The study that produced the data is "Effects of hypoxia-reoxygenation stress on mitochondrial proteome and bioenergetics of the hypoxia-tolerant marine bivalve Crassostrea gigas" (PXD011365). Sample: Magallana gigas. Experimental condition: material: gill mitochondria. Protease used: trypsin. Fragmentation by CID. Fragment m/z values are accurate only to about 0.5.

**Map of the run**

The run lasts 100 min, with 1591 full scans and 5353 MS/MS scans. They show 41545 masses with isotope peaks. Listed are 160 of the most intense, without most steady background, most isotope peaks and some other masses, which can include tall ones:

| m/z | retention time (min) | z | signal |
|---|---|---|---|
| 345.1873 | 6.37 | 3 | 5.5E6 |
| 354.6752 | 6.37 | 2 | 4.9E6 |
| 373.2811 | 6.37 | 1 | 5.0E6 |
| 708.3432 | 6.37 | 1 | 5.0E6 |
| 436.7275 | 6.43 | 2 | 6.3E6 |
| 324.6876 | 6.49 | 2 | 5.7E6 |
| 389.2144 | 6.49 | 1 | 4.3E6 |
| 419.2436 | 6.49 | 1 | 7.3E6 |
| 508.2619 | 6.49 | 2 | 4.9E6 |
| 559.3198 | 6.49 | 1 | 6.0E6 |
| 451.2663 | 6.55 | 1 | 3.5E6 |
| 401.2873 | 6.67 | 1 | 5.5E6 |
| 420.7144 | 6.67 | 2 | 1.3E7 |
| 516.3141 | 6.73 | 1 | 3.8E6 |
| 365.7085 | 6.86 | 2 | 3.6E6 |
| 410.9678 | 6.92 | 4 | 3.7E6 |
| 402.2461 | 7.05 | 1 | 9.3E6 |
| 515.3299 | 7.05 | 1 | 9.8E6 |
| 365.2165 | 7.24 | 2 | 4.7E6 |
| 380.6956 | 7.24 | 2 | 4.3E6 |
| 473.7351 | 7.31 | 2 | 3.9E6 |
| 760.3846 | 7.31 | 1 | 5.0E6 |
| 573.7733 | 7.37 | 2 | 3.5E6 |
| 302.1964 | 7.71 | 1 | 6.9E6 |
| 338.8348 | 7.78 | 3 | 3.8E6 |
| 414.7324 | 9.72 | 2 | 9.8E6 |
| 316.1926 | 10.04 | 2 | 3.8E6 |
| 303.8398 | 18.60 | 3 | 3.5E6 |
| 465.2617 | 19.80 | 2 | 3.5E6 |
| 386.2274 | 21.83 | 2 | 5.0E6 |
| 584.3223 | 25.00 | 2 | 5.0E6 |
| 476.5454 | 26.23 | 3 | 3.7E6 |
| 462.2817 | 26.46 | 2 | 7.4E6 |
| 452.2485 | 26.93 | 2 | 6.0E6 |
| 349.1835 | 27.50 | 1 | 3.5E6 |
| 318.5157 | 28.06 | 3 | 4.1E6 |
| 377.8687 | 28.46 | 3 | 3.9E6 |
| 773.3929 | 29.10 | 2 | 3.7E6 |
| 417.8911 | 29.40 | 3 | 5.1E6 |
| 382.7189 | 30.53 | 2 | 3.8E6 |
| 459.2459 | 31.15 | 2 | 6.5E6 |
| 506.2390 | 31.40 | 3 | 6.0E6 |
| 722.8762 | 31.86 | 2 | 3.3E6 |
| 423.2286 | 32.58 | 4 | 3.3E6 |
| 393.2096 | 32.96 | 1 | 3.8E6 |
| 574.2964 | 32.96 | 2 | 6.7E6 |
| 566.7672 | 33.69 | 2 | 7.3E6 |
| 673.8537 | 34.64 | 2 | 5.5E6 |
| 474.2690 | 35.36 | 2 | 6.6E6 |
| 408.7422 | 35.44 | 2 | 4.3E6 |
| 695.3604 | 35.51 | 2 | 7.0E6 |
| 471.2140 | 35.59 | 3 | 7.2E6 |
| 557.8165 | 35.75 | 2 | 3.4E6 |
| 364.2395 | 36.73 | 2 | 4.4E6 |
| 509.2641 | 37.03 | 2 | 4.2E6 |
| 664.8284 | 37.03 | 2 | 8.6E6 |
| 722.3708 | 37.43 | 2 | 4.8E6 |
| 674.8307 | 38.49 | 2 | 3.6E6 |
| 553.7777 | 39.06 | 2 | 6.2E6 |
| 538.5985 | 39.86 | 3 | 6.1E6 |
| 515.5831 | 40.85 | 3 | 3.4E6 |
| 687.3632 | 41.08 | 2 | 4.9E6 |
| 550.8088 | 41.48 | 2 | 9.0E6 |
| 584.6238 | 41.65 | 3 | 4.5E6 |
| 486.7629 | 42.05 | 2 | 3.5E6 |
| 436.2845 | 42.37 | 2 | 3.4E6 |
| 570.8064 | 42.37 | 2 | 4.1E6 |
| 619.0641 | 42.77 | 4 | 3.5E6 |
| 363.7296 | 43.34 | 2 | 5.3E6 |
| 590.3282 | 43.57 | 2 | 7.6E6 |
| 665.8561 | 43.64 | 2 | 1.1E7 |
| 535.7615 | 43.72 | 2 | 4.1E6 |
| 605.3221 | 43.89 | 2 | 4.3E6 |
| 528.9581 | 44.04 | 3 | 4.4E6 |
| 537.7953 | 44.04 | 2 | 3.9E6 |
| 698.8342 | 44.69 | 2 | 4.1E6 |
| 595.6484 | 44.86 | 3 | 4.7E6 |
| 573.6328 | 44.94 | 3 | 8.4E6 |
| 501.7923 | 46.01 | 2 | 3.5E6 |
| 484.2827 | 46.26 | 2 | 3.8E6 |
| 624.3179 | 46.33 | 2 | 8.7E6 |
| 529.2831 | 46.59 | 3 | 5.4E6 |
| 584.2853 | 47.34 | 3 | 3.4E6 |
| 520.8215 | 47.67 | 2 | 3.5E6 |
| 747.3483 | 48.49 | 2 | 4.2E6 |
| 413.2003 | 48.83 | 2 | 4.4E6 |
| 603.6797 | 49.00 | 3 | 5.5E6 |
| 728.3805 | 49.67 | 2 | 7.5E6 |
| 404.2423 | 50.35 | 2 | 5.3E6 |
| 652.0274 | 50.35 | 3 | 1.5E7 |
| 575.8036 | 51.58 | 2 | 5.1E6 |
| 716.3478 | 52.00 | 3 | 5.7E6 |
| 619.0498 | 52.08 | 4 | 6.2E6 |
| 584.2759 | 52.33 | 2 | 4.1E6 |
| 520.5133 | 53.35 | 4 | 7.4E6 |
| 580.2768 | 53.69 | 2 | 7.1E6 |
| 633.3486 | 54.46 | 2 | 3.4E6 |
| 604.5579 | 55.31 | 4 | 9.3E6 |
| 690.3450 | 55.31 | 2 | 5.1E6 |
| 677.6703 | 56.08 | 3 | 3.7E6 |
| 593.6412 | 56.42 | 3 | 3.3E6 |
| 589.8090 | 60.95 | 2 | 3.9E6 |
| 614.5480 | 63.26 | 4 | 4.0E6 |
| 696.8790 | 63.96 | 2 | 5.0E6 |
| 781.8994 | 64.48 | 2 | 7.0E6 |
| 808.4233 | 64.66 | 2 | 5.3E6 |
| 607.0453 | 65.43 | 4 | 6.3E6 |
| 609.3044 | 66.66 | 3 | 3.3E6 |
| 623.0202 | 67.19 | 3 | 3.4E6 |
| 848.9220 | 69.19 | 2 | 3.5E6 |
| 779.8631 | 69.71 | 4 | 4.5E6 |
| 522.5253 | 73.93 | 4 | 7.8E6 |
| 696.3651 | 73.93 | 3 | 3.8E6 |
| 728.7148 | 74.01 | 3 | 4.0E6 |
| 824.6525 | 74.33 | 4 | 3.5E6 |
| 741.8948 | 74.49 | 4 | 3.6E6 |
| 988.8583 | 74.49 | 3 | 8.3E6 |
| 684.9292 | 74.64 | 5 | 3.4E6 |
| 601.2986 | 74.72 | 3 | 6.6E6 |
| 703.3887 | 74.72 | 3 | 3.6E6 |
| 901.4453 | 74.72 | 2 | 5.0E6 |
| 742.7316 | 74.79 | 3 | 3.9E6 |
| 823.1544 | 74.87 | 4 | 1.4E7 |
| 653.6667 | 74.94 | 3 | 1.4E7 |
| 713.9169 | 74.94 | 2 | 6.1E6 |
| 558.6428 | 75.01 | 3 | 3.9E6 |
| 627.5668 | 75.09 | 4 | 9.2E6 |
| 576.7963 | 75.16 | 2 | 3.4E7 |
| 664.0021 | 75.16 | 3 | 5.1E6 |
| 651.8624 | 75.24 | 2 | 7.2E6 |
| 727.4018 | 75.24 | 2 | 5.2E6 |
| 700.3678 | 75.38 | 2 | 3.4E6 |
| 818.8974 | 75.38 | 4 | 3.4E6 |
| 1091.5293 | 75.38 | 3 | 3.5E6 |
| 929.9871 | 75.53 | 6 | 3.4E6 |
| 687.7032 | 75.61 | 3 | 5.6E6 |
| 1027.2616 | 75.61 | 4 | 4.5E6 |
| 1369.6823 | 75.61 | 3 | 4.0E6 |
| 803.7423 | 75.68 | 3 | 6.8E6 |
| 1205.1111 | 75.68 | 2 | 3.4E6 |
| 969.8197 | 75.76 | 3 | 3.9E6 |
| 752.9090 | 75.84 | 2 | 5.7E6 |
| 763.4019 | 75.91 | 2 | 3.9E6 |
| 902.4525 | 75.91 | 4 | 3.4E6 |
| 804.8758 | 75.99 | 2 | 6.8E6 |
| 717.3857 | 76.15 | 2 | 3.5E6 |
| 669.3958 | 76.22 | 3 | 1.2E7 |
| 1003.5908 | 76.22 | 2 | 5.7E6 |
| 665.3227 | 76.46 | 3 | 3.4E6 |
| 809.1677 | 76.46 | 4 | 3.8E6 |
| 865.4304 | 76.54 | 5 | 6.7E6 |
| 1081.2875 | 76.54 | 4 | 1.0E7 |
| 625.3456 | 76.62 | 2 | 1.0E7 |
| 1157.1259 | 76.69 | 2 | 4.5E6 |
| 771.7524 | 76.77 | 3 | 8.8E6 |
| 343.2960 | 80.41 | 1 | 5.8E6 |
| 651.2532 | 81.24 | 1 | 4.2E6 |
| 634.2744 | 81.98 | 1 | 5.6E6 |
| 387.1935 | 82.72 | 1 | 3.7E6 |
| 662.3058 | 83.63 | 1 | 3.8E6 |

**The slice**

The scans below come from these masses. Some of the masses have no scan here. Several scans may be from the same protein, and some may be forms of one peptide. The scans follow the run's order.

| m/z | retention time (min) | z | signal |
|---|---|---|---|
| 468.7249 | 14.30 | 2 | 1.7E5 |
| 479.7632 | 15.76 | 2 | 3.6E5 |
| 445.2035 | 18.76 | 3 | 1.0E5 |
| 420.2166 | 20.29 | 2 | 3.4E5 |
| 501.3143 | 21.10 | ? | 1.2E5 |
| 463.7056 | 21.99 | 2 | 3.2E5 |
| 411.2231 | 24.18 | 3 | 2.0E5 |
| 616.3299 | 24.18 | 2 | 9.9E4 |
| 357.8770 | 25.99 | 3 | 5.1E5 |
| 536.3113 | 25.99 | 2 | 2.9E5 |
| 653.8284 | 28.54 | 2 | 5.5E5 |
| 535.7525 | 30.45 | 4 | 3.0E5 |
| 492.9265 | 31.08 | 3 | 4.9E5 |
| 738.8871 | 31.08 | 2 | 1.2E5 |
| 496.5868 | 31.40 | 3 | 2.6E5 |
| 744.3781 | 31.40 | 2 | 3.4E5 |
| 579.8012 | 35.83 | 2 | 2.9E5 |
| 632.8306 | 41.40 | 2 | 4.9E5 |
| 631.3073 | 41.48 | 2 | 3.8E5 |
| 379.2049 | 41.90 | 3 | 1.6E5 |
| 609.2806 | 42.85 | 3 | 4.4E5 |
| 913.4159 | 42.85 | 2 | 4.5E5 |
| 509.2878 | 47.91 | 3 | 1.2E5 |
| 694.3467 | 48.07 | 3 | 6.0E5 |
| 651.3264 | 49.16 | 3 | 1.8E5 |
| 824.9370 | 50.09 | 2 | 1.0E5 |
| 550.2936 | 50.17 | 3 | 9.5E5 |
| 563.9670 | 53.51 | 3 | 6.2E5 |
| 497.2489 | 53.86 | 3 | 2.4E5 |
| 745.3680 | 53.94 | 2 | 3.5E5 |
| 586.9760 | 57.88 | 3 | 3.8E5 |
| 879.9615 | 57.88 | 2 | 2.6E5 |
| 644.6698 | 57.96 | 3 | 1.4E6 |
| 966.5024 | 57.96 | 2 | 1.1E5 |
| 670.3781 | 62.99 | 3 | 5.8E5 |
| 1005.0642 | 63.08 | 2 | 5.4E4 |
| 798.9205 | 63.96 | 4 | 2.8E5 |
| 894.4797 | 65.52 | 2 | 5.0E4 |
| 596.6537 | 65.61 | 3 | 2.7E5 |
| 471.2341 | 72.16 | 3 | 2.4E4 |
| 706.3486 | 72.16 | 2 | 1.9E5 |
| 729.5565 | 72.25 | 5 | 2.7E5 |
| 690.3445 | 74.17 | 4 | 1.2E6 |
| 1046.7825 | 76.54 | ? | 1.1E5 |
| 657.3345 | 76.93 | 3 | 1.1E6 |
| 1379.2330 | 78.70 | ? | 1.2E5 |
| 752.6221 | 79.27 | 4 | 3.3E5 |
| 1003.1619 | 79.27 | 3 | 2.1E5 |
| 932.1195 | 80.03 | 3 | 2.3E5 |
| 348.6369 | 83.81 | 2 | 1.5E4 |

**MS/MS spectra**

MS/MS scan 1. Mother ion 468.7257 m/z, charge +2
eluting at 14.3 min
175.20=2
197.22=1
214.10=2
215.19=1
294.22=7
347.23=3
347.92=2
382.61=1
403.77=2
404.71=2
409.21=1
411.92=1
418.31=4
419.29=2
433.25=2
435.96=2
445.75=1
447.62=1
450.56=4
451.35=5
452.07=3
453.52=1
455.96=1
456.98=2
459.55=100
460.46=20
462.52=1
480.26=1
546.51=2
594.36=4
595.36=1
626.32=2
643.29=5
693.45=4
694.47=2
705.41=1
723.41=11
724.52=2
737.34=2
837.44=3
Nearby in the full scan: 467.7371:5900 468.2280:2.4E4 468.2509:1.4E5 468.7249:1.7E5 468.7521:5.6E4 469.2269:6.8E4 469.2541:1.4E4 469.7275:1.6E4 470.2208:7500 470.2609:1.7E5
What each peak is: {"294.22": "y2", "409.21": "y3", "594.36": "y5", "723.41": "y6", "837.44": "y7", "214.10": "b2", "643.29": "b6", "459.55": "precursor-H2O++", "595.36": "y5 iso1", "724.52": "y6 iso1"}
Peptide call: VNENADFK 99%

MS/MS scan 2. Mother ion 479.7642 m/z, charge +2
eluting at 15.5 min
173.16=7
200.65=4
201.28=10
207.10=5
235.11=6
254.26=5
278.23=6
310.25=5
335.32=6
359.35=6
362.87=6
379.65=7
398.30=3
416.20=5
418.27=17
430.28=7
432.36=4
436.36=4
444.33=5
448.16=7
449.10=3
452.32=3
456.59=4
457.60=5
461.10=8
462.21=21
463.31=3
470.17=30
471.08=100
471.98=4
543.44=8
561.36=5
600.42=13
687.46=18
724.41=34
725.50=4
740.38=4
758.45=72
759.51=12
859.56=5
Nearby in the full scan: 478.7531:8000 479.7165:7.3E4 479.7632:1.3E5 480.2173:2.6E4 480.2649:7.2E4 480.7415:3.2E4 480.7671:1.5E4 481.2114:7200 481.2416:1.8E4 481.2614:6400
What each peak is: {"543.44": "y5", "600.42": "y6", "687.46": "y7", "758.45": "y8", "859.56": "y9", "430.28": "y9++", "201.28": "b2", "359.35": "b4", "416.20": "b5", "254.26": "b3-H2O", "398.30": "b5-H2O", "173.16": "a2", "471.08": "precursor-H2O++", "759.51": "y8 iso1"}
Peptide call: VTASGPGLEK 99%

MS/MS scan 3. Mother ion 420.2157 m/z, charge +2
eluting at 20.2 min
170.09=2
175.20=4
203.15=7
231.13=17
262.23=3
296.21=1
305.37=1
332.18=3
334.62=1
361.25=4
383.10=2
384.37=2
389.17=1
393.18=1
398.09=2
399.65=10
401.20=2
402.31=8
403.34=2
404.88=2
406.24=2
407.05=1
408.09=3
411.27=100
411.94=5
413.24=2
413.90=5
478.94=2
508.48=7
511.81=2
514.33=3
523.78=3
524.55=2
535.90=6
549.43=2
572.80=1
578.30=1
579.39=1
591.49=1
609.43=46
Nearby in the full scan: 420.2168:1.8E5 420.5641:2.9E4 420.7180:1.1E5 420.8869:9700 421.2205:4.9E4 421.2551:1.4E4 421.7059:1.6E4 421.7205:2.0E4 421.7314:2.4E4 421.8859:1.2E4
What each peak is: {"175.20": "y1", "262.23": "y2", "361.25": "y3", "508.48": "y4", "609.43": "y5", "231.13": "b2", "332.18": "b3", "203.15": "a2", "411.27": "precursor-H2O++"}
Peptide call: TETFVSR 70%

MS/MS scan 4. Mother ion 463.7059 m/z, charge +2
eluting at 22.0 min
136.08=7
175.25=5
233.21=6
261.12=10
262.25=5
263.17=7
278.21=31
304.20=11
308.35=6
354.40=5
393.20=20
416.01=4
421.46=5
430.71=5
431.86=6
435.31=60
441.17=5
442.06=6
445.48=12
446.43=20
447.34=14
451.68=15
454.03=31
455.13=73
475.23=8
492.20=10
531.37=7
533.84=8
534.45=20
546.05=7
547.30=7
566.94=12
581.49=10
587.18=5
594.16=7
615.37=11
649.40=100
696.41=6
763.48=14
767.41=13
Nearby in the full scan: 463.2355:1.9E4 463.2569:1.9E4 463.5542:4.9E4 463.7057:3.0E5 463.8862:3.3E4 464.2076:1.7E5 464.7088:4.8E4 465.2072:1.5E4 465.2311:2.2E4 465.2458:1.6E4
What each peak is: {"175.25": "y1", "304.20": "y2", "435.31": "y3", "534.45": "y4", "649.40": "y5", "763.48": "y6", "278.21": "b2", "393.20": "b3", "492.20": "b4", "261.12": "b2-NH3", "475.23": "b4-NH3", "455.13": "precursor-H2O++"}
Peptide call: YNDVMER 99%

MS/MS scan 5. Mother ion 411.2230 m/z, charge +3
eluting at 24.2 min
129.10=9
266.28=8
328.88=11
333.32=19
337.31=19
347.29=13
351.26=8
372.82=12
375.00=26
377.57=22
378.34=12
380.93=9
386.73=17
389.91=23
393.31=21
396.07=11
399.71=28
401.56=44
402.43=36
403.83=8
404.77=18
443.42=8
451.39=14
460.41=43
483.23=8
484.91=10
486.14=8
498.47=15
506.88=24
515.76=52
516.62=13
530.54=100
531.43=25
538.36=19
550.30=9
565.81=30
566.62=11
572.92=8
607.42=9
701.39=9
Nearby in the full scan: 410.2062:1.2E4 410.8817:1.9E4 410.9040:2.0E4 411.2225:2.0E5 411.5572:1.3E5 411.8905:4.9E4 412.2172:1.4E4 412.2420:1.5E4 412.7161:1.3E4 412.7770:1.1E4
What each peak is: {"347.29": "y3", "460.41": "y4", "266.28": "y5++", "451.39": "y8++", "515.76": "y9++", "572.92": "y10++", "701.39": "b6", "351.26": "b6++", "386.73": "b7++ or y7++", "443.42": "b8++ or y4-NH3"}
Peptide call: SNEEKIALEAK 99%

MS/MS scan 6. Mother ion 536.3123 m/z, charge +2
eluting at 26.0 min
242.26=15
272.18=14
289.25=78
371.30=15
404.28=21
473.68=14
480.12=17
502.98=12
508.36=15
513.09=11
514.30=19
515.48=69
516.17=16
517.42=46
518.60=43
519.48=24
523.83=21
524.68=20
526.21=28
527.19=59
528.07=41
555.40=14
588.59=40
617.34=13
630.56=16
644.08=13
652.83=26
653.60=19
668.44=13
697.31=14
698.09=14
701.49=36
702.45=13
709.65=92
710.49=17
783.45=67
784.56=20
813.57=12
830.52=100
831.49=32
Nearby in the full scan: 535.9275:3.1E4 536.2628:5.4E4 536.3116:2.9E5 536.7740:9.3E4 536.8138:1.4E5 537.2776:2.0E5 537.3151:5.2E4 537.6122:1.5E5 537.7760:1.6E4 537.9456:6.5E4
What each peak is: {"289.25": "y2", "404.28": "y3", "517.42": "y4", "630.56": "y5", "701.49": "y6", "830.52": "y7", "480.12": "y8++", "242.26": "b2", "371.30": "b3", "555.40": "b5", "668.44": "b6", "783.45": "b7", "272.18": "y2-NH3", "527.19": "precursor-H2O++", "702.45": "y6 iso1", "784.56": "b7 iso1", "831.49": "y7 iso1"}
Peptide call: LKEALIDNR 99%

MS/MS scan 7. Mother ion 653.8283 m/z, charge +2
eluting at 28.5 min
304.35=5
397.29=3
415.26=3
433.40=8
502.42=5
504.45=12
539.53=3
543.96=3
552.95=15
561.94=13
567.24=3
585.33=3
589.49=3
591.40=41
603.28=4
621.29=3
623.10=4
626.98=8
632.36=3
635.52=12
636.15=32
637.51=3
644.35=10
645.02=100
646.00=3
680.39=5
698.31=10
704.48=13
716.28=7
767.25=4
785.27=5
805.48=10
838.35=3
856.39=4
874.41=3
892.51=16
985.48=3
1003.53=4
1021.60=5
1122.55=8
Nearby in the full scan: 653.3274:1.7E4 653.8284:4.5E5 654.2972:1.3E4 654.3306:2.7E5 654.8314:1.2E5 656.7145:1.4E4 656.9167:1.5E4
What each peak is: {"304.35": "y2", "433.40": "y3", "504.45": "y4", "591.40": "y5", "704.48": "y6", "805.48": "y7", "892.51": "y8", "1021.60": "y9", "1122.55": "y10", "561.94": "y10++", "502.42": "b5", "603.28": "b6", "552.95": "y10-H2O++", "397.29": "b4-H2O", "585.33": "b6-H2O", "698.31": "b7-H2O", "985.48": "b10-H2O", "645.02": "precursor-H2O++"}
Peptide call: IATESTLSAEER 99%

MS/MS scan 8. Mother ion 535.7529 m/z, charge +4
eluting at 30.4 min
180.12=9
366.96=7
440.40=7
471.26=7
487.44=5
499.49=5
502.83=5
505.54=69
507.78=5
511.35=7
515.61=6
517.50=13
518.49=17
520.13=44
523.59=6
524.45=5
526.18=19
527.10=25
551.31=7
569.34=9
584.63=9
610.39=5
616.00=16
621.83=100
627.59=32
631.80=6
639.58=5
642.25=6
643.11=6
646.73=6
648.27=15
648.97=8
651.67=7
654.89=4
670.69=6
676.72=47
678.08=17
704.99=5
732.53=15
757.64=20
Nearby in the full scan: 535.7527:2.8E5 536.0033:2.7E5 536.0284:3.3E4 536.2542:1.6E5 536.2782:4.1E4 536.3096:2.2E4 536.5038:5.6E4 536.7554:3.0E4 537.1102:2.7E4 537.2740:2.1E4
What each peak is: {"440.40": "y3", "569.34": "y4", "732.53": "y5", "366.96": "y5++", "487.44": "y7++", "651.67": "y10++", "757.64": "y12++", "505.54": "y12+++", "676.72": "y16+++", "520.13": "b9++", "584.63": "b10++", "648.27": "b11++", "704.99": "b12++", "610.39": "b5-NH3", "627.59": "y15+++ or b5"}
Peptide call: LM[+15.9949]QTHPDQAEQIYEHQR 99%

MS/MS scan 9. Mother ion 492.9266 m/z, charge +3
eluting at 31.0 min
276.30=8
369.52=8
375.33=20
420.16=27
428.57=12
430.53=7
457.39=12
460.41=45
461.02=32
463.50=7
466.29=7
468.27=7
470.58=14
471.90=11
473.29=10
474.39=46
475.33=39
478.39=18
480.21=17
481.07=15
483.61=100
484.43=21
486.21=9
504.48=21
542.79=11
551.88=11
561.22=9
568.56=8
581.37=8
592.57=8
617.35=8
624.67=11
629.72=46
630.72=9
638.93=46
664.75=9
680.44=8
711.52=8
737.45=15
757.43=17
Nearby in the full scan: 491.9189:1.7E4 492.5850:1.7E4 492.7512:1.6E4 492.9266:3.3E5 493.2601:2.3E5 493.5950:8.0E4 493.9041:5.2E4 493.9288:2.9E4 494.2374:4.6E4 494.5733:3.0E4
What each peak is: {"276.30": "y2", "375.33": "y3", "504.48": "y4", "617.35": "y5", "581.37": "y10++", "638.93": "y11++", "551.88": "b10++", "478.39": "b9-H2O++", "592.57": "b11-H2O++"}
Peptide call: TVDRTATDLEVTR 99%

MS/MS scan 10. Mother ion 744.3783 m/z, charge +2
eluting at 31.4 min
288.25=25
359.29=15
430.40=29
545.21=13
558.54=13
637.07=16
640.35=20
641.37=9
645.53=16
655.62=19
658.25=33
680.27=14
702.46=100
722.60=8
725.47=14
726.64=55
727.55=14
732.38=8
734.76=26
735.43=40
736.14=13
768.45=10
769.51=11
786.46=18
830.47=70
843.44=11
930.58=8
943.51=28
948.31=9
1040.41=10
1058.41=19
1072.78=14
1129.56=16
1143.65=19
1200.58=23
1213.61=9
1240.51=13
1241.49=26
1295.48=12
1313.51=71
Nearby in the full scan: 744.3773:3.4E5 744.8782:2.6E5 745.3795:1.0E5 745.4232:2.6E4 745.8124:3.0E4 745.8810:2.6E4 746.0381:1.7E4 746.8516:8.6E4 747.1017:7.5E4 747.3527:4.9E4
What each peak is: {"288.25": "y2", "359.29": "y3", "430.40": "y4", "558.54": "y5", "645.53": "y6", "702.46": "y7", "830.47": "y8", "943.51": "y9", "1072.78": "y10", "1143.65": "y11", "637.07": "y12++", "545.21": "b5", "658.25": "b6", "786.46": "b7", "843.44": "b8", "930.58": "b9", "1058.41": "b10", "1129.56": "b11", "1200.58": "b12", "1313.51": "b13", "640.35": "b6-H2O", "768.45": "b7-H2O", "769.51": "b7-NH3", "1040.41": "b10-H2O", "735.43": "precursor-H2O++"}
Peptide call: NTEAEIQGSQAAIR 99%

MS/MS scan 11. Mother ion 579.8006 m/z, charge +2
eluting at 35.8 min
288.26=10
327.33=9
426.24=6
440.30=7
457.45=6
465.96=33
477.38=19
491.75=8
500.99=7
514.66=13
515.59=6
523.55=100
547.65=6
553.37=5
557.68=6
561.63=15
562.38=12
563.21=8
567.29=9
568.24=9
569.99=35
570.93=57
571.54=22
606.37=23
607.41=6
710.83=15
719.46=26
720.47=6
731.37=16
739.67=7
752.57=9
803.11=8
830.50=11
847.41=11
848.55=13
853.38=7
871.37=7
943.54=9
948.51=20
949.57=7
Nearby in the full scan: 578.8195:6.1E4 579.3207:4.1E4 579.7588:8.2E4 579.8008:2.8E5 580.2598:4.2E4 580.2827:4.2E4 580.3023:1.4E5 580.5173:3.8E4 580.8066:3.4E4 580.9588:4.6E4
What each peak is: {"477.38": "y4", "606.37": "y5", "719.46": "y6", "847.41": "y7", "948.51": "y8", "523.55": "y9++", "440.30": "b4", "553.37": "b5", "739.67": "b7", "288.26": "y2-H2O", "830.50": "y7-NH3", "465.96": "y8-H2O++", "570.93": "precursor-H2O++", "607.41": "y5 iso1", "720.47": "y6 iso1", "949.57": "y8 iso1"}
Peptide call: IPTQLEGNMR 99%

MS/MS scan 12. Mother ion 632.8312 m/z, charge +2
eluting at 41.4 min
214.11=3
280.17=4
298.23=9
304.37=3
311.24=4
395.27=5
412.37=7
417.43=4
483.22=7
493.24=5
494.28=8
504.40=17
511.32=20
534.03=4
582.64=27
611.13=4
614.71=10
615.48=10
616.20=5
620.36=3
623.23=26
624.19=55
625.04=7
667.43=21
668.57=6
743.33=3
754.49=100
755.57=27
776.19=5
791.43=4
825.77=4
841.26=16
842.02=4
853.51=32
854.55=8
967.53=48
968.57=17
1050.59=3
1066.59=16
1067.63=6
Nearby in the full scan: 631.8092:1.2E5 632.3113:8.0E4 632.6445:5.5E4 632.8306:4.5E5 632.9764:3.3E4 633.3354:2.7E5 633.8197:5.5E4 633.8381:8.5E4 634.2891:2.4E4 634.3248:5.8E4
What each peak is: {"304.37": "y2", "417.43": "y3", "504.40": "y4", "667.43": "y5", "754.49": "y6", "853.51": "y7", "967.53": "y8", "1066.59": "y9", "534.03": "y9++", "582.64": "y10++", "298.23": "b3", "412.37": "b4", "511.32": "b5", "280.17": "b3-H2O", "395.27": "b4-NH3", "493.24": "b5-H2O", "494.28": "b5-NH3", "743.33": "b7-H2O", "624.19": "precursor-H2O++", "668.57": "y5 iso1", "755.57": "y6 iso1", "854.55": "y7 iso1", "968.57": "y8 iso1", "1067.63": "y9 iso1"}
Peptide call: TPVNVSYSLER 99%

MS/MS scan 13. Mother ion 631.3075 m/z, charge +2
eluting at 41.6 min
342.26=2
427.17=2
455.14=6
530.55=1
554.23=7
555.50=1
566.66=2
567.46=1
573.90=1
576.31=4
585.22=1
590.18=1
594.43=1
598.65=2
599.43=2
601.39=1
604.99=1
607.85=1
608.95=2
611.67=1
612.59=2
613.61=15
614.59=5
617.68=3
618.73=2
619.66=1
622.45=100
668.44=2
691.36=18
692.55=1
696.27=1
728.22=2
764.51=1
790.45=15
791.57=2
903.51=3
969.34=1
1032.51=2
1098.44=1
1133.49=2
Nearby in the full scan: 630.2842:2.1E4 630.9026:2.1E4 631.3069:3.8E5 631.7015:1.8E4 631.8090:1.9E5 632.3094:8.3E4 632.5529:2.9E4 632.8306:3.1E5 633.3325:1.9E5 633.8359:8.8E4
What each peak is: {"576.31": "y4", "691.36": "y5", "790.45": "y6", "903.51": "y7", "1032.51": "y8", "455.14": "b4-NH3", "554.23": "b5-NH3", "622.45": "precursor-H2O++", "692.55": "y5 iso1", "791.57": "y6 iso1"}
Peptide call: QTEIVDNWEK 99%

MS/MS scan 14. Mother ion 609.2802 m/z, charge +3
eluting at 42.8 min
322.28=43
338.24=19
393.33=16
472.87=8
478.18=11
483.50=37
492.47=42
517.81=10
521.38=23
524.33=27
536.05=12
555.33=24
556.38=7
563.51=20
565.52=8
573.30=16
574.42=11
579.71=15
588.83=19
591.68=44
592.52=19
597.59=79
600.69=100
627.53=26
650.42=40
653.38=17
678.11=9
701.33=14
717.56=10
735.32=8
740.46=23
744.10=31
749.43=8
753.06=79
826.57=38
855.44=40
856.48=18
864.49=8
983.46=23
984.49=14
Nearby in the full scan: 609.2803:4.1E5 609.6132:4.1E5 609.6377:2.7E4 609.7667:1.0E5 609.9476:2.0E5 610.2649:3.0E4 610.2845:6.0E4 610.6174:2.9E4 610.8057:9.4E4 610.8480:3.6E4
What each peak is: {"322.28": "y2", "393.33": "y3", "521.38": "y4", "650.42": "y5", "749.43": "y6", "864.49": "y7", "563.51": "y10++", "627.53": "y11++", "573.30": "b5", "701.33": "b6", "588.83": "b11++", "653.38": "b12++", "717.56": "b13++", "753.06": "b14++", "826.57": "b15++", "555.33": "b5-H2O", "472.87": "b9-H2O++", "744.10": "b14-H2O++"}
Peptide call: ETENVQSSSDVEQAFR 99%

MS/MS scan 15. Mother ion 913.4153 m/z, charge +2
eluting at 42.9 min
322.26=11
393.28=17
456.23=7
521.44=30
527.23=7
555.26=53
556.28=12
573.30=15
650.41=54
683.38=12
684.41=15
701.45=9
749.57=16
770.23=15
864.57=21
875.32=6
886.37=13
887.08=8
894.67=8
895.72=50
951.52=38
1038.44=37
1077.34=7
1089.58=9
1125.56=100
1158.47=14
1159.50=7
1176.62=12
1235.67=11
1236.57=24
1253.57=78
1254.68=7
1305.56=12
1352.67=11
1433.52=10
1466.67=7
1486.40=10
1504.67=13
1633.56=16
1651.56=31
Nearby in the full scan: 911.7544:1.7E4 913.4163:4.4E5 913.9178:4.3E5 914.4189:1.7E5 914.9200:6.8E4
The same neutral mass as scan 14, at another charge and at about the same time. Shared peaks include that scan's b5, b6, y2, y3, y4, y5, y6 and y7.
What each peak is: {"322.26": "y2", "393.28": "y3", "521.44": "y4", "650.41": "y5", "749.57": "y6", "864.57": "y7", "951.52": "y8", "1038.44": "y9", "1125.56": "y10", "1253.57": "y11", "1352.67": "y12", "1466.67": "y13", "573.30": "b5", "701.45": "b6", "875.32": "b8", "1077.34": "b10", "1176.62": "b11", "1305.56": "b12", "1433.52": "b13", "1504.67": "b14", "1651.56": "b15", "1235.67": "y11-H2O", "1236.57": "y11-NH3", "456.23": "b4-H2O", "555.26": "b5-H2O", "683.38": "b6-H2O", "684.41": "b6-NH3", "770.23": "b7-H2O", "1158.47": "b11-H2O", "1254.68": "y11 iso1"}
Peptide call: ETENVQSSSDVEQAFR 99%

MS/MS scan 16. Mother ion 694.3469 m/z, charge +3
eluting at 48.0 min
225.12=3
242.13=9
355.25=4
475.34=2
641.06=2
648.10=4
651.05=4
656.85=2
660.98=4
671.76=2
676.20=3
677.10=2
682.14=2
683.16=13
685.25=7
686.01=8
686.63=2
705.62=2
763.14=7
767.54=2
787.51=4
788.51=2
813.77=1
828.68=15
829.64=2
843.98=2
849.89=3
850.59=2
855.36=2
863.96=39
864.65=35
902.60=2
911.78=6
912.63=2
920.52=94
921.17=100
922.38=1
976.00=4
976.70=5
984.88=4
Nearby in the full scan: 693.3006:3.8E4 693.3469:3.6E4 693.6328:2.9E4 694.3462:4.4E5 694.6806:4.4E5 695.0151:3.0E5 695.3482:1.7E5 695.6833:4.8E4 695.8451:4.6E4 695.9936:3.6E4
What each peak is: {"787.51": "y7", "902.60": "y8", "641.06": "y11++", "705.62": "y12++", "763.14": "y13++", "828.68": "y14++", "863.96": "y15++", "920.52": "y16++", "242.13": "b2", "355.25": "b3", "648.10": "b11++", "225.12": "b2-NH3", "788.51": "y7 iso1"}
Peptide call: LQIAMDESYKDPTNIQSK 99%

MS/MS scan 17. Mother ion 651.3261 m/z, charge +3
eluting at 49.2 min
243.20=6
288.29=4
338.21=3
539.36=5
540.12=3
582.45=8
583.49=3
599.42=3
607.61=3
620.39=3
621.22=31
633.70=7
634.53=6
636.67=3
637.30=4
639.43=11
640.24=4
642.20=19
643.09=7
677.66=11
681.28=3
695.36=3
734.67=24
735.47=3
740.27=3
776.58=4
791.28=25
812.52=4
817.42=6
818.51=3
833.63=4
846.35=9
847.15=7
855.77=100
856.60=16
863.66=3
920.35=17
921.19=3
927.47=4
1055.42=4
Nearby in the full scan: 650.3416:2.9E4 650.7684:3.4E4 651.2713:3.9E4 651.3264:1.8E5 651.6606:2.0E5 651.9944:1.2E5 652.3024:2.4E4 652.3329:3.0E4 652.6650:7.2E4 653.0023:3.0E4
What each peak is: {"288.29": "y2", "539.36": "y9++", "621.22": "y10++", "677.66": "y11++", "734.67": "y12++", "791.28": "y13++", "855.77": "y14++", "920.35": "y15++", "243.20": "b2", "599.42": "b5", "846.35": "y14-H2O++"}
Peptide call: IEELNLYNDSSEKELR 99%

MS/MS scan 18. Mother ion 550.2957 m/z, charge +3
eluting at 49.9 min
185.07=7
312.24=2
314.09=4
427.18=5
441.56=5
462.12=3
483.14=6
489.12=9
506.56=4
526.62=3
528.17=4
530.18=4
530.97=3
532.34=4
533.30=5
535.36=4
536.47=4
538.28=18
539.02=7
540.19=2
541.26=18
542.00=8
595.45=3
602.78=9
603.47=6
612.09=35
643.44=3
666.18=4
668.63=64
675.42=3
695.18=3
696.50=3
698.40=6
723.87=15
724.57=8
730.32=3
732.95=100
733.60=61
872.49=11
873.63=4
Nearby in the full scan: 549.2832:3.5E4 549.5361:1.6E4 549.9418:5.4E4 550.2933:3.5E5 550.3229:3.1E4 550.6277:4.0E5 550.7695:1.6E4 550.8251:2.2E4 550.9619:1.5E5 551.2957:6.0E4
What each peak is: {"312.24": "y2", "595.45": "y5", "696.50": "y6", "612.09": "y11++", "668.63": "y12++", "732.95": "y13++", "489.12": "y13+++", "185.07": "b2", "314.09": "b3", "427.18": "b4", "602.78": "y11-H2O++", "723.87": "y13-H2O++", "538.28": "b5-H2O or y10-H2O++"}
Peptide call: AIELEPDNATALVHR 99%

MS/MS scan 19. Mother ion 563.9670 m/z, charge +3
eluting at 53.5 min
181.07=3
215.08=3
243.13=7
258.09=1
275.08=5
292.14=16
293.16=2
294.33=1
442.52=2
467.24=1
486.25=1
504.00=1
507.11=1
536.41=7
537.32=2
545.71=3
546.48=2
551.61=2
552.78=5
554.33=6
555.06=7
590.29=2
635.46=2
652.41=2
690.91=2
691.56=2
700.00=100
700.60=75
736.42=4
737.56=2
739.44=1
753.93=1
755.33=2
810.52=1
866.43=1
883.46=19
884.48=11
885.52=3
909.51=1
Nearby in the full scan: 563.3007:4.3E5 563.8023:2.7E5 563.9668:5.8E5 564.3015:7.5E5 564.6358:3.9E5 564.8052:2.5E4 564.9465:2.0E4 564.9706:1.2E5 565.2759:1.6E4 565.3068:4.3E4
What each peak is: {"536.41": "y9++", "700.00": "y12++", "292.14": "b2", "883.46": "y7-H2O", "690.91": "y12-H2O++", "275.08": "b2-NH3", "884.48": "y7-H2O iso1"}
Peptide call: YQPTEIGLHELYVK 60%

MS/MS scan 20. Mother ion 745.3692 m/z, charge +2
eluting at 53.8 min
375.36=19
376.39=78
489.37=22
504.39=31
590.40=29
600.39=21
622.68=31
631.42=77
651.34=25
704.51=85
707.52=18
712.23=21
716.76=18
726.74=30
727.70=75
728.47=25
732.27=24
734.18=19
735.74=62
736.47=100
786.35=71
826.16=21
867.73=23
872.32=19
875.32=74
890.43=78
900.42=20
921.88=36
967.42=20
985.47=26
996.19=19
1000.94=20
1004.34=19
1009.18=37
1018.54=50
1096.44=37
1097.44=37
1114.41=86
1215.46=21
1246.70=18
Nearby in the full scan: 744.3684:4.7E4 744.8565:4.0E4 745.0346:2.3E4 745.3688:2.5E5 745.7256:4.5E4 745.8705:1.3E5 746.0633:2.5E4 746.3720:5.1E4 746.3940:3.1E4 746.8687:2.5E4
What each peak is: {"376.39": "y3", "489.37": "y4", "590.40": "y5", "704.51": "y6", "890.43": "y7", "1018.54": "y8", "631.42": "y10++", "600.39": "b5", "786.35": "b6", "900.42": "b7", "1114.41": "b9", "1215.46": "b10", "1096.44": "b9-H2O", "872.32": "a7 or y7-H2O", "736.47": "precursor-H2O++"}
Peptide call: DINEQWNTLTQK 99%

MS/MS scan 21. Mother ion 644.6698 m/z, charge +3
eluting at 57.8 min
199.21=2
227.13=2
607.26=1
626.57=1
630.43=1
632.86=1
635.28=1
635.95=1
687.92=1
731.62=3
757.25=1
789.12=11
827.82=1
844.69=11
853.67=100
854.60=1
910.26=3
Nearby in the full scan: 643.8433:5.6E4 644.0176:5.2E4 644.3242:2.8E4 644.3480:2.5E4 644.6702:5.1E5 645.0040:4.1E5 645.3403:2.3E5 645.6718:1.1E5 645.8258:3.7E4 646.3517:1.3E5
What each peak is: {"731.62": "y13++", "789.12": "y14++", "853.67": "y15++", "910.26": "y16++", "227.13": "b2", "844.69": "y15-H2O++"}
Peptide call: LIEDSDINTADITDRLK 90%

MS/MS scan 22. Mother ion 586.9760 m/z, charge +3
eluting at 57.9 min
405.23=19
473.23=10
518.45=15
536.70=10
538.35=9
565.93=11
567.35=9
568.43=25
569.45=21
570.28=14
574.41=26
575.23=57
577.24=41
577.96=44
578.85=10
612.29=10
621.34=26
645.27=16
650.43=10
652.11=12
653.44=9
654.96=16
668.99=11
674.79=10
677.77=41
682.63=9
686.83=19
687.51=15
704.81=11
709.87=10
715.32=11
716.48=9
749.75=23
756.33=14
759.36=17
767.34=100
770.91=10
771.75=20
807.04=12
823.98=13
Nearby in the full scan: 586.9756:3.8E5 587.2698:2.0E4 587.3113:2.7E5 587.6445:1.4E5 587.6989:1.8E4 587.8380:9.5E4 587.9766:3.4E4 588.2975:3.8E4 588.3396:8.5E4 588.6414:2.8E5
What each peak is: {"405.23": "y3", "518.45": "y4", "759.36": "y6", "473.23": "y8++", "652.11": "y11++", "621.34": "b11++", "677.77": "b12++", "807.04": "b14++", "567.35": "b5-H2O"}
Peptide call: IETIQQTGEQLIEEK 90%

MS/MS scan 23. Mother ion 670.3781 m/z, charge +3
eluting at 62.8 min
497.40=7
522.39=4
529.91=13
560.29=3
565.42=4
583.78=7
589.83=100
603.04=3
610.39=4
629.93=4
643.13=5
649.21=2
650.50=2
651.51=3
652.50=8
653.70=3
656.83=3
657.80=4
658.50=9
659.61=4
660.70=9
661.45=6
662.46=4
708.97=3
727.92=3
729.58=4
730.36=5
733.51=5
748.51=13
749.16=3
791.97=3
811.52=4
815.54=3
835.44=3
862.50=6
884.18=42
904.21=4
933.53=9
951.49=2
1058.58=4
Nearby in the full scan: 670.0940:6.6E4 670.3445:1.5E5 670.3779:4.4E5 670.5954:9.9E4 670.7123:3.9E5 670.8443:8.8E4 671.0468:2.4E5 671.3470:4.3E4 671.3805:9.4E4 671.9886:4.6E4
What each peak is: {"733.51": "y7", "862.50": "y8", "1058.58": "y10", "529.91": "y10++", "748.51": "y14++", "791.97": "y15++", "884.18": "y17++", "589.83": "y17+++", "951.49": "b9", "933.53": "b9-H2O"}
Peptide call: EIPSSPIKVPVEASIDLSK 99%

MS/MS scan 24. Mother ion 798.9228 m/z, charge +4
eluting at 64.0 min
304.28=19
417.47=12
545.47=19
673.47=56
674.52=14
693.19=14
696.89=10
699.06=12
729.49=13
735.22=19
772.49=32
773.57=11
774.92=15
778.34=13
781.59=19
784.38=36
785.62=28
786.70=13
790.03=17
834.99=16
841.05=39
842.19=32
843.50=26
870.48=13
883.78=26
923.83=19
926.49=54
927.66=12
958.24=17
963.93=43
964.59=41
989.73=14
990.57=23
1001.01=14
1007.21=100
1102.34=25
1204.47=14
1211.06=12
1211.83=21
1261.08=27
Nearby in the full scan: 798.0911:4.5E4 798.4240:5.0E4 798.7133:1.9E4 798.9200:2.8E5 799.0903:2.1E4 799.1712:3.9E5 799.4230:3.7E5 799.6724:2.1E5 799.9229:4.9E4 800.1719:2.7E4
What each peak is: {"304.28": "y2", "545.47": "y4", "673.47": "y5", "772.49": "y6", "843.50": "y7", "990.57": "y8", "923.83": "b16++", "696.89": "b18+++", "1102.34": "b19++", "735.22": "b19+++", "784.38": "b20+++", "1211.06": "b21++", "1261.08": "b22++", "841.05": "b22+++", "883.78": "b23+++", "963.93": "b25+++", "1007.21": "b26+++", "926.49": "b24+++ or b9-NH3", "674.52": "y5 iso1", "773.57": "y6 iso1"}
Peptide call: ISKVDTDALKQQEIIYNQDFAVQQLER 90%

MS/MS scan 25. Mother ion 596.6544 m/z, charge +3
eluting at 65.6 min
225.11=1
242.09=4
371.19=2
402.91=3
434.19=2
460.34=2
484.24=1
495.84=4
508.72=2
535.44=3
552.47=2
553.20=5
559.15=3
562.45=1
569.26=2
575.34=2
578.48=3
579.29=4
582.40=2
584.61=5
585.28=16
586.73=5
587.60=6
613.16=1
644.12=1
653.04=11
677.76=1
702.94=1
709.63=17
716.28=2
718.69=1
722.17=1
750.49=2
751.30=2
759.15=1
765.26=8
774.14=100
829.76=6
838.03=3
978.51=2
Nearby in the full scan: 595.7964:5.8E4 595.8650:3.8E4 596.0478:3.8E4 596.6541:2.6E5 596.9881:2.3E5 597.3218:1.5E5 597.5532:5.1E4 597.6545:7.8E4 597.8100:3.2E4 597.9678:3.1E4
What each peak is: {"535.44": "y5", "402.91": "y7++", "495.84": "y9++", "552.47": "y10++", "653.04": "y12++", "709.63": "y13++", "774.14": "y14++", "838.03": "y15++", "559.15": "y15+++", "242.09": "b2", "586.73": "y11-H2O++", "765.26": "y14-H2O++ or y14-NH3++"}
Peptide call: LQELNSIADRLTAMGR 99%

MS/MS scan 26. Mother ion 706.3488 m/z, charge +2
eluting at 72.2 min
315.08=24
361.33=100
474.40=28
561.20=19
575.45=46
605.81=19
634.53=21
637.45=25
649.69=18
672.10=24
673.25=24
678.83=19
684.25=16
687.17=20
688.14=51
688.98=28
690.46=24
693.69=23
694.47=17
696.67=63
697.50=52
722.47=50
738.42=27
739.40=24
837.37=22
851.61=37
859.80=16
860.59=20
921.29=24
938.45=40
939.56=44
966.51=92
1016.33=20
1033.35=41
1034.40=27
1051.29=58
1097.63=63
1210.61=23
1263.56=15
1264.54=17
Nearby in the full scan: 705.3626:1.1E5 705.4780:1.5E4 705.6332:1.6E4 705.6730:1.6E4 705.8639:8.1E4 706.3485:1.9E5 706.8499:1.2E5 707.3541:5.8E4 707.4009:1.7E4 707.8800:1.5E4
What each peak is: {"361.33": "y3", "474.40": "y4", "575.45": "y5", "722.47": "y6", "851.61": "y7", "966.51": "y8", "1097.63": "y9", "1210.61": "y10", "605.81": "y10++", "561.20": "b5", "690.46": "b6", "837.37": "b7", "938.45": "b8", "673.25": "b6-NH3"}
Peptide call: SNLMDEFTISVR 99%

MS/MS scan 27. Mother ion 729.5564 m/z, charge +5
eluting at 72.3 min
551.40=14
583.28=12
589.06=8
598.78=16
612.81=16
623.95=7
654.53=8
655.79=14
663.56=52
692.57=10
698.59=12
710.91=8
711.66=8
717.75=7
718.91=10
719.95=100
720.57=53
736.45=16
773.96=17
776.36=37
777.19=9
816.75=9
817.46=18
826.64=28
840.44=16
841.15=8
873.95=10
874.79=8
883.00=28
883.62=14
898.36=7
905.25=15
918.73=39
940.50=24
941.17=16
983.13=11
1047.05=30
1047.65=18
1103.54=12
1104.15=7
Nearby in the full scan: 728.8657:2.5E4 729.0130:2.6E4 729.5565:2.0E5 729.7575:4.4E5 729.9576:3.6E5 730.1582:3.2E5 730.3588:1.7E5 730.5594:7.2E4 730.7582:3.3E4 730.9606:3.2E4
What each peak is: {"598.78": "y10++", "663.56": "y11++", "719.95": "y12++", "905.25": "y15++", "940.50": "y16++", "1047.65": "y18++", "718.91": "b12++", "826.64": "b14++", "883.00": "b15++", "918.73": "b16++", "612.81": "b16+++", "983.13": "b17++", "1047.05": "b18++", "1103.54": "b19++", "773.96": "b20+++", "898.36": "b23+++", "776.36": "y13++ or b13++", "840.44": "y14++ or y22-H2O+++"}
Peptide call: DLQNHEDRVTEVNTLAEQLIEDEHPEEATIR 90%

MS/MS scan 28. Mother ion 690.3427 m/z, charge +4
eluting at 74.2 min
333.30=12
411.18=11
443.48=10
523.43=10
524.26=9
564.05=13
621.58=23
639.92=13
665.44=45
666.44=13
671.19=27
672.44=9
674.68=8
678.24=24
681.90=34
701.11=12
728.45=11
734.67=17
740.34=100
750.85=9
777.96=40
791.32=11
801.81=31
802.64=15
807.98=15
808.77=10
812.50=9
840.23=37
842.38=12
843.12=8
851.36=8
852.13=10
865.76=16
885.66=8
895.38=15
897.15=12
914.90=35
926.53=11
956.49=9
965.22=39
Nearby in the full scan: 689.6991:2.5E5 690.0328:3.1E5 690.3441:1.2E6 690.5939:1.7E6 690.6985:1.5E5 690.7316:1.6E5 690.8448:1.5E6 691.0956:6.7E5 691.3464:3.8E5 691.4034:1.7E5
What each peak is: {"665.44": "y6", "333.30": "y6++", "812.50": "y7", "926.53": "y8", "564.05": "y10++", "621.58": "y11++", "671.19": "y12++", "728.45": "y13++", "801.81": "y14++", "895.38": "y16++", "639.92": "y17+++", "678.24": "y18+++", "740.34": "y19+++", "777.96": "y20+++", "840.23": "y22+++", "842.38": "b7", "411.18": "b4-NH3", "807.98": "b14-H2O++", "851.36": "b15-H2O++", "965.22": "b17-H2O++", "666.44": "y6 iso1"}
Peptide call: QLDAIWDKGEFDVDSLNFPGQVHK 99%

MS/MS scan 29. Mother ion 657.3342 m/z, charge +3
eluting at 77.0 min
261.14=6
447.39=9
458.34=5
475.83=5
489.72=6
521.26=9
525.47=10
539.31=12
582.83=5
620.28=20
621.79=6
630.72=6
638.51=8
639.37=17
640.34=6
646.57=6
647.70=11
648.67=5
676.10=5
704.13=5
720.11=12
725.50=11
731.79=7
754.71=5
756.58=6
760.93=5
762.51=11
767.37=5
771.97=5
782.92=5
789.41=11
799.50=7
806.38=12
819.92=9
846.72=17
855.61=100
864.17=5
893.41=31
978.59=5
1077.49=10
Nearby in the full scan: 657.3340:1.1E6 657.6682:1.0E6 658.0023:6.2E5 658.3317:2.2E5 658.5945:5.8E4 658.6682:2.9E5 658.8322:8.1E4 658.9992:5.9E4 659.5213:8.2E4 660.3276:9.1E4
What each peak is: {"521.26": "y4", "620.28": "y5", "806.38": "y6", "893.41": "y7", "762.51": "y12++", "819.92": "y13++", "855.61": "y14++", "978.59": "b8", "489.72": "b8++", "1077.49": "b9", "539.31": "b9++", "582.83": "b10++", "676.10": "b11++", "725.50": "b12++", "789.41": "b13++", "447.39": "y7++ or b4"}
Peptide call: FLADFRDLVSWVQDMK 99%

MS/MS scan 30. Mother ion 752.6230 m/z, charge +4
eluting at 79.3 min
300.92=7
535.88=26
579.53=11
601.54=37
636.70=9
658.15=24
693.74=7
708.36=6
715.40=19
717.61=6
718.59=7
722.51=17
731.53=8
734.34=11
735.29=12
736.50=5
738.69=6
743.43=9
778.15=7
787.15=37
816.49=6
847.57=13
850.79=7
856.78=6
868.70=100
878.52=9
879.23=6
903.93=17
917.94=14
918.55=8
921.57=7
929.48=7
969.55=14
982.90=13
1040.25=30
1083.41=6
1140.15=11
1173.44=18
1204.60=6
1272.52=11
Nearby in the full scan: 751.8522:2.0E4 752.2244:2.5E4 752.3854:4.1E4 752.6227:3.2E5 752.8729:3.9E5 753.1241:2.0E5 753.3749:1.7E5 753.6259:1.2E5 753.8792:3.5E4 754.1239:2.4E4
What each peak is: {"300.92": "y5++", "535.88": "y9++", "601.54": "y10++", "658.15": "y11++", "722.51": "y12++", "787.15": "y13++", "868.70": "y14++", "579.53": "y14+++", "917.94": "y15++", "982.90": "y16++", "1040.25": "y17++", "693.74": "y17+++", "731.53": "y18+++", "715.40": "b6", "816.49": "b7", "929.48": "b8", "1173.44": "b10", "1272.52": "b11", "636.70": "b11++", "718.59": "b12++", "847.57": "b14++", "903.93": "b15++", "969.55": "b16++", "1083.41": "b18++", "1140.15": "b19++", "1204.60": "b20++"}
Peptide call: FVEPLETLDEVYEEIMDLLEDPRGR 99%

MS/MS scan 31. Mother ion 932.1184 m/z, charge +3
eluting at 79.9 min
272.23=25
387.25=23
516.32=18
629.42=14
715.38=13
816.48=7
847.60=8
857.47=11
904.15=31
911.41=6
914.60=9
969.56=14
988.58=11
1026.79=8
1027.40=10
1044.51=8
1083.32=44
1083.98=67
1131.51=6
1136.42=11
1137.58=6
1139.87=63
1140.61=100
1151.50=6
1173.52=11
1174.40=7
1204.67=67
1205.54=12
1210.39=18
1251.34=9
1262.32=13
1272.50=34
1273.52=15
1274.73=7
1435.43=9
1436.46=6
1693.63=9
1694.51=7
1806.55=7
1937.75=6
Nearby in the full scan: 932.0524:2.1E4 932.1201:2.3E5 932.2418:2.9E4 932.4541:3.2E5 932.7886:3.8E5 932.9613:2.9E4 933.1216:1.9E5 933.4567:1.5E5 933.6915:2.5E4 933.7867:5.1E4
Compared with scan 30, this peptide measures about 213.13 Da lighter. Shared peaks include scan 30's b7, b10, b11, b14++, b15++, b16++, b19++ and b20++.
What each peak is: {"272.23": "y2", "387.25": "y3", "516.32": "y4", "629.42": "y5", "857.47": "y7", "988.58": "y8", "1210.39": "y20++", "715.38": "b6", "816.48": "b7", "1044.51": "b9", "1173.52": "b10", "1272.50": "b11", "1693.63": "b14", "847.60": "b14++", "904.15": "b15++", "1937.75": "b16", "969.56": "b16++", "1027.40": "b17++", "1083.98": "b18++", "1139.87": "b19++", "1204.67": "b20++", "1262.32": "b21++", "911.41": "b8-H2O", "1174.40": "b10 iso1", "1273.52": "b11 iso1", "1694.51": "b14 iso1"}
Peptide call: FVEPLETLDEVYEEIMDLLEDPR 99%

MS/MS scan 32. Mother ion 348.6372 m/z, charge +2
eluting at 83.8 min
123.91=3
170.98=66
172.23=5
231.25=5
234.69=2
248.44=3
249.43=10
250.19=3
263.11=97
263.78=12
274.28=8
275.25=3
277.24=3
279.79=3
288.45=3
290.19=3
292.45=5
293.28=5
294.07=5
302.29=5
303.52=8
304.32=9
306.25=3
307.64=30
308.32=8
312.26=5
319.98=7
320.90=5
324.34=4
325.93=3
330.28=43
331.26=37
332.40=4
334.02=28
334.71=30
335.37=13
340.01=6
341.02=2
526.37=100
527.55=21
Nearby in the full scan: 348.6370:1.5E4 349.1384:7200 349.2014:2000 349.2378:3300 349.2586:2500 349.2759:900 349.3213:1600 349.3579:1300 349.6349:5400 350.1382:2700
What each peak is: -
Peptide call: unidentified

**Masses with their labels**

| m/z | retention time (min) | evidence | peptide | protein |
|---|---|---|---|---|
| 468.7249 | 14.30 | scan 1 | VNENADFK | Filamin-C (K1PW06) |
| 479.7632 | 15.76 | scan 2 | VTASGPGLEK | Filamin-C (K1PW06) |
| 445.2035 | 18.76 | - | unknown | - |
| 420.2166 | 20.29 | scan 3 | TETFVSR (uncertain) | Uncharacterized protein (K1Q9W9), if the peptide is right |
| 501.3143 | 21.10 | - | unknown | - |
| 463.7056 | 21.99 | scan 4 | YNDVMER | Spectrin alpha chain (K1R401) |
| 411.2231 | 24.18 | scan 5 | SNEEKIALEAK | Coiled-coil domain-containing protein 39 (A0A8W8IRW6) |
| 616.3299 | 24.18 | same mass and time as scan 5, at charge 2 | SNEEKIALEAK | Coiled-coil domain-containing protein 39 (A0A8W8IRW6) |
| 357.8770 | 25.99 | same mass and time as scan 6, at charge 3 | LKEALIDNR | Spectrin alpha chain (K1R401) |
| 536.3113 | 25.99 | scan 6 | LKEALIDNR | Spectrin alpha chain (K1R401) |
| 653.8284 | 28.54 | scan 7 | IATESTLSAEER | Coiled-coil domain-containing protein 39 (A0A8W8IRW6) |
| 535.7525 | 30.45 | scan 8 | LM[+15.9949]QTHPDQAEQIYEHQR | Spectrin alpha chain (K1R401) |
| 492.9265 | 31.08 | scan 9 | TVDRTATDLEVTR | Coiled-coil domain-containing protein 39 (A0A8W8IRW6) |
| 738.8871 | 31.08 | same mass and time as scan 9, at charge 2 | TVDRTATDLEVTR | Coiled-coil domain-containing protein 39 (A0A8W8IRW6) |
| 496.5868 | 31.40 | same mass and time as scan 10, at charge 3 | NTEAEIQGSQAAIR | Coiled-coil domain-containing protein 39 (A0A8W8IRW6) |
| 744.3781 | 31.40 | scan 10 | NTEAEIQGSQAAIR | Coiled-coil domain-containing protein 39 (A0A8W8IRW6) |
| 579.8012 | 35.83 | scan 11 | IPTQLEGNMR | Nidogen-1 (A0A8W8IDE4) |
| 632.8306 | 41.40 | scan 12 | TPVNVSYSLER | Uncharacterized protein (K1Q9W9) |
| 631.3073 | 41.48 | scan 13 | QTEIVDNWEK | Spectrin alpha chain (K1R401) |
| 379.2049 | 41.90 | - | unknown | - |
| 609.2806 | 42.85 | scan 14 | ETENVQSSSDVEQAFR | Spectrin alpha chain (K1R401) |
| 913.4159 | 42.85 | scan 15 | ETENVQSSSDVEQAFR | Spectrin alpha chain (K1R401) |
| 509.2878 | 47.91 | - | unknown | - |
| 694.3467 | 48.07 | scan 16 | LQIAMDESYKDPTNIQSK | Spectrin alpha chain (K1R401) |
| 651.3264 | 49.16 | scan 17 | IEELNLYNDSSEKELR | Coiled-coil domain-containing protein 39 (A0A8W8IRW6) |
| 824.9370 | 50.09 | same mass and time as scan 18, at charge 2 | AIELEPDNATALVHR | Mitochondrial import receptor subunit TOM70 (K1R9P5) |
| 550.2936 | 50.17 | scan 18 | AIELEPDNATALVHR | Mitochondrial import receptor subunit TOM70 (K1R9P5) |
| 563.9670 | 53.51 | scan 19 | YQPTEIGLHELYVK (uncertain) | Filamin-C (K1PW06), if the peptide is right |
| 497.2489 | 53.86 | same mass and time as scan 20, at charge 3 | DINEQWNTLTQK | Spectrin alpha chain (K1R401) |
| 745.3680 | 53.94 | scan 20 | DINEQWNTLTQK | Spectrin alpha chain (K1R401) |
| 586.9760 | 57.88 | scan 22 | IETIQQTGEQLIEEK | Spectrin alpha chain (K1R401) |
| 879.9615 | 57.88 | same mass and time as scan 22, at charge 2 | IETIQQTGEQLIEEK | Spectrin alpha chain (K1R401) |
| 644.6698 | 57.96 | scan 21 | LIEDSDINTADITDRLK | Spectrin alpha chain (K1R401) |
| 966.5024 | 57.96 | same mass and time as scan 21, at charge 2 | LIEDSDINTADITDRLK | Spectrin alpha chain (K1R401) |
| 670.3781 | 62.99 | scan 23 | EIPSSPIKVPVEASIDLSK | Filamin-C (K1PW06) |
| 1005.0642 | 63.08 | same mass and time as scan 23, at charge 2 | EIPSSPIKVPVEASIDLSK | Filamin-C (K1PW06) |
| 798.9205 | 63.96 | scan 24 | ISKVDTDALKQQEIIYNQDFAVQQLER | Coiled-coil domain-containing protein 39 (A0A8W8IRW6) |
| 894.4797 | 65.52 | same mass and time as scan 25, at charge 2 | LQELNSIADRLTAMGR | Spectrin alpha chain (K1R401) |
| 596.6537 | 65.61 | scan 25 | LQELNSIADRLTAMGR | Spectrin alpha chain (K1R401) |
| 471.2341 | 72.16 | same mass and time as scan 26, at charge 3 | SNLMDEFTISVR | Spectrin alpha chain (K1R401) |
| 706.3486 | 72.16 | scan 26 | SNLMDEFTISVR | Spectrin alpha chain (K1R401) |
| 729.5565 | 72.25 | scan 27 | DLQNHEDRVTEVNTLAEQLIEDEHPEEATIR | Spectrin alpha chain (K1R401) |
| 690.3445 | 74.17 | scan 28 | QLDAIWDKGEFDVDSLNFPGQVHK | Uncharacterized protein (K1Q9W9) |
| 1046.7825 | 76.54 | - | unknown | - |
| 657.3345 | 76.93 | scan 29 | FLADFRDLVSWVQDMK | Spectrin alpha chain (K1R401) |
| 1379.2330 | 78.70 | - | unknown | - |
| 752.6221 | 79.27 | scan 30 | FVEPLETLDEVYEEIMDLLEDPRGR | Cytochrome b-c1 complex subunit 2, mitochondrial (A0A8W8MH45) |
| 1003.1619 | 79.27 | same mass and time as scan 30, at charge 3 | FVEPLETLDEVYEEIMDLLEDPRGR | Cytochrome b-c1 complex subunit 2, mitochondrial (A0A8W8MH45) |
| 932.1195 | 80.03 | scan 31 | FVEPLETLDEVYEEIMDLLEDPR | Cytochrome b-c1 complex subunit 2, mitochondrial (A0A8W8MH45) |
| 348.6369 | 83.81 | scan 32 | unknown | - |

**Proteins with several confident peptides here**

- Scans 1, 2 and 23: 3 peptides of Filamin-C (CGI_10003521, K1PW06, Magallana gigas). These scans cover residues 435-444, 562-569 and 924-942 of its 3016 residues. Scan 19 may belong here too.
- Scans 4, 6, 8, 13, 14, 15, 16, 20, 21, 22, 25, 26, 27 and 29: 13 peptides of Spectrin alpha chain (CGI_10025721, K1R401, Magallana gigas). These scans cover residues 210-240, 349-358, 379-394, 641-655, 1046-1057, 1139-1154, 1256-1284, 1545-1553, 1580-1597, 1839-1855, 2067-2073 and 2402-2417 of its 2475 residues.
- Scans 5, 7, 9, 10, 17 and 24: 6 peptides of Coiled-coil domain-containing protein 39 (A0A8W8IRW6, Magallana gigas). These scans cover residues 320-332, 365-376, 421-434, 440-466, 476-486 and 536-551 of its 996 residues.
- Scans 12 and 28: 2 peptides of Uncharacterized protein (CGI_10021671, K1Q9W9, Magallana gigas). These scans cover residues 156-179 and 558-568 of its 796 residues. Scan 3 may belong here too.
- Scans 30 and 31: 2 peptides of Cytochrome b-c1 complex subunit 2, mitochondrial (A0A8W8MH45, Magallana gigas). These scans cover residues 228-252 of its 484 residues.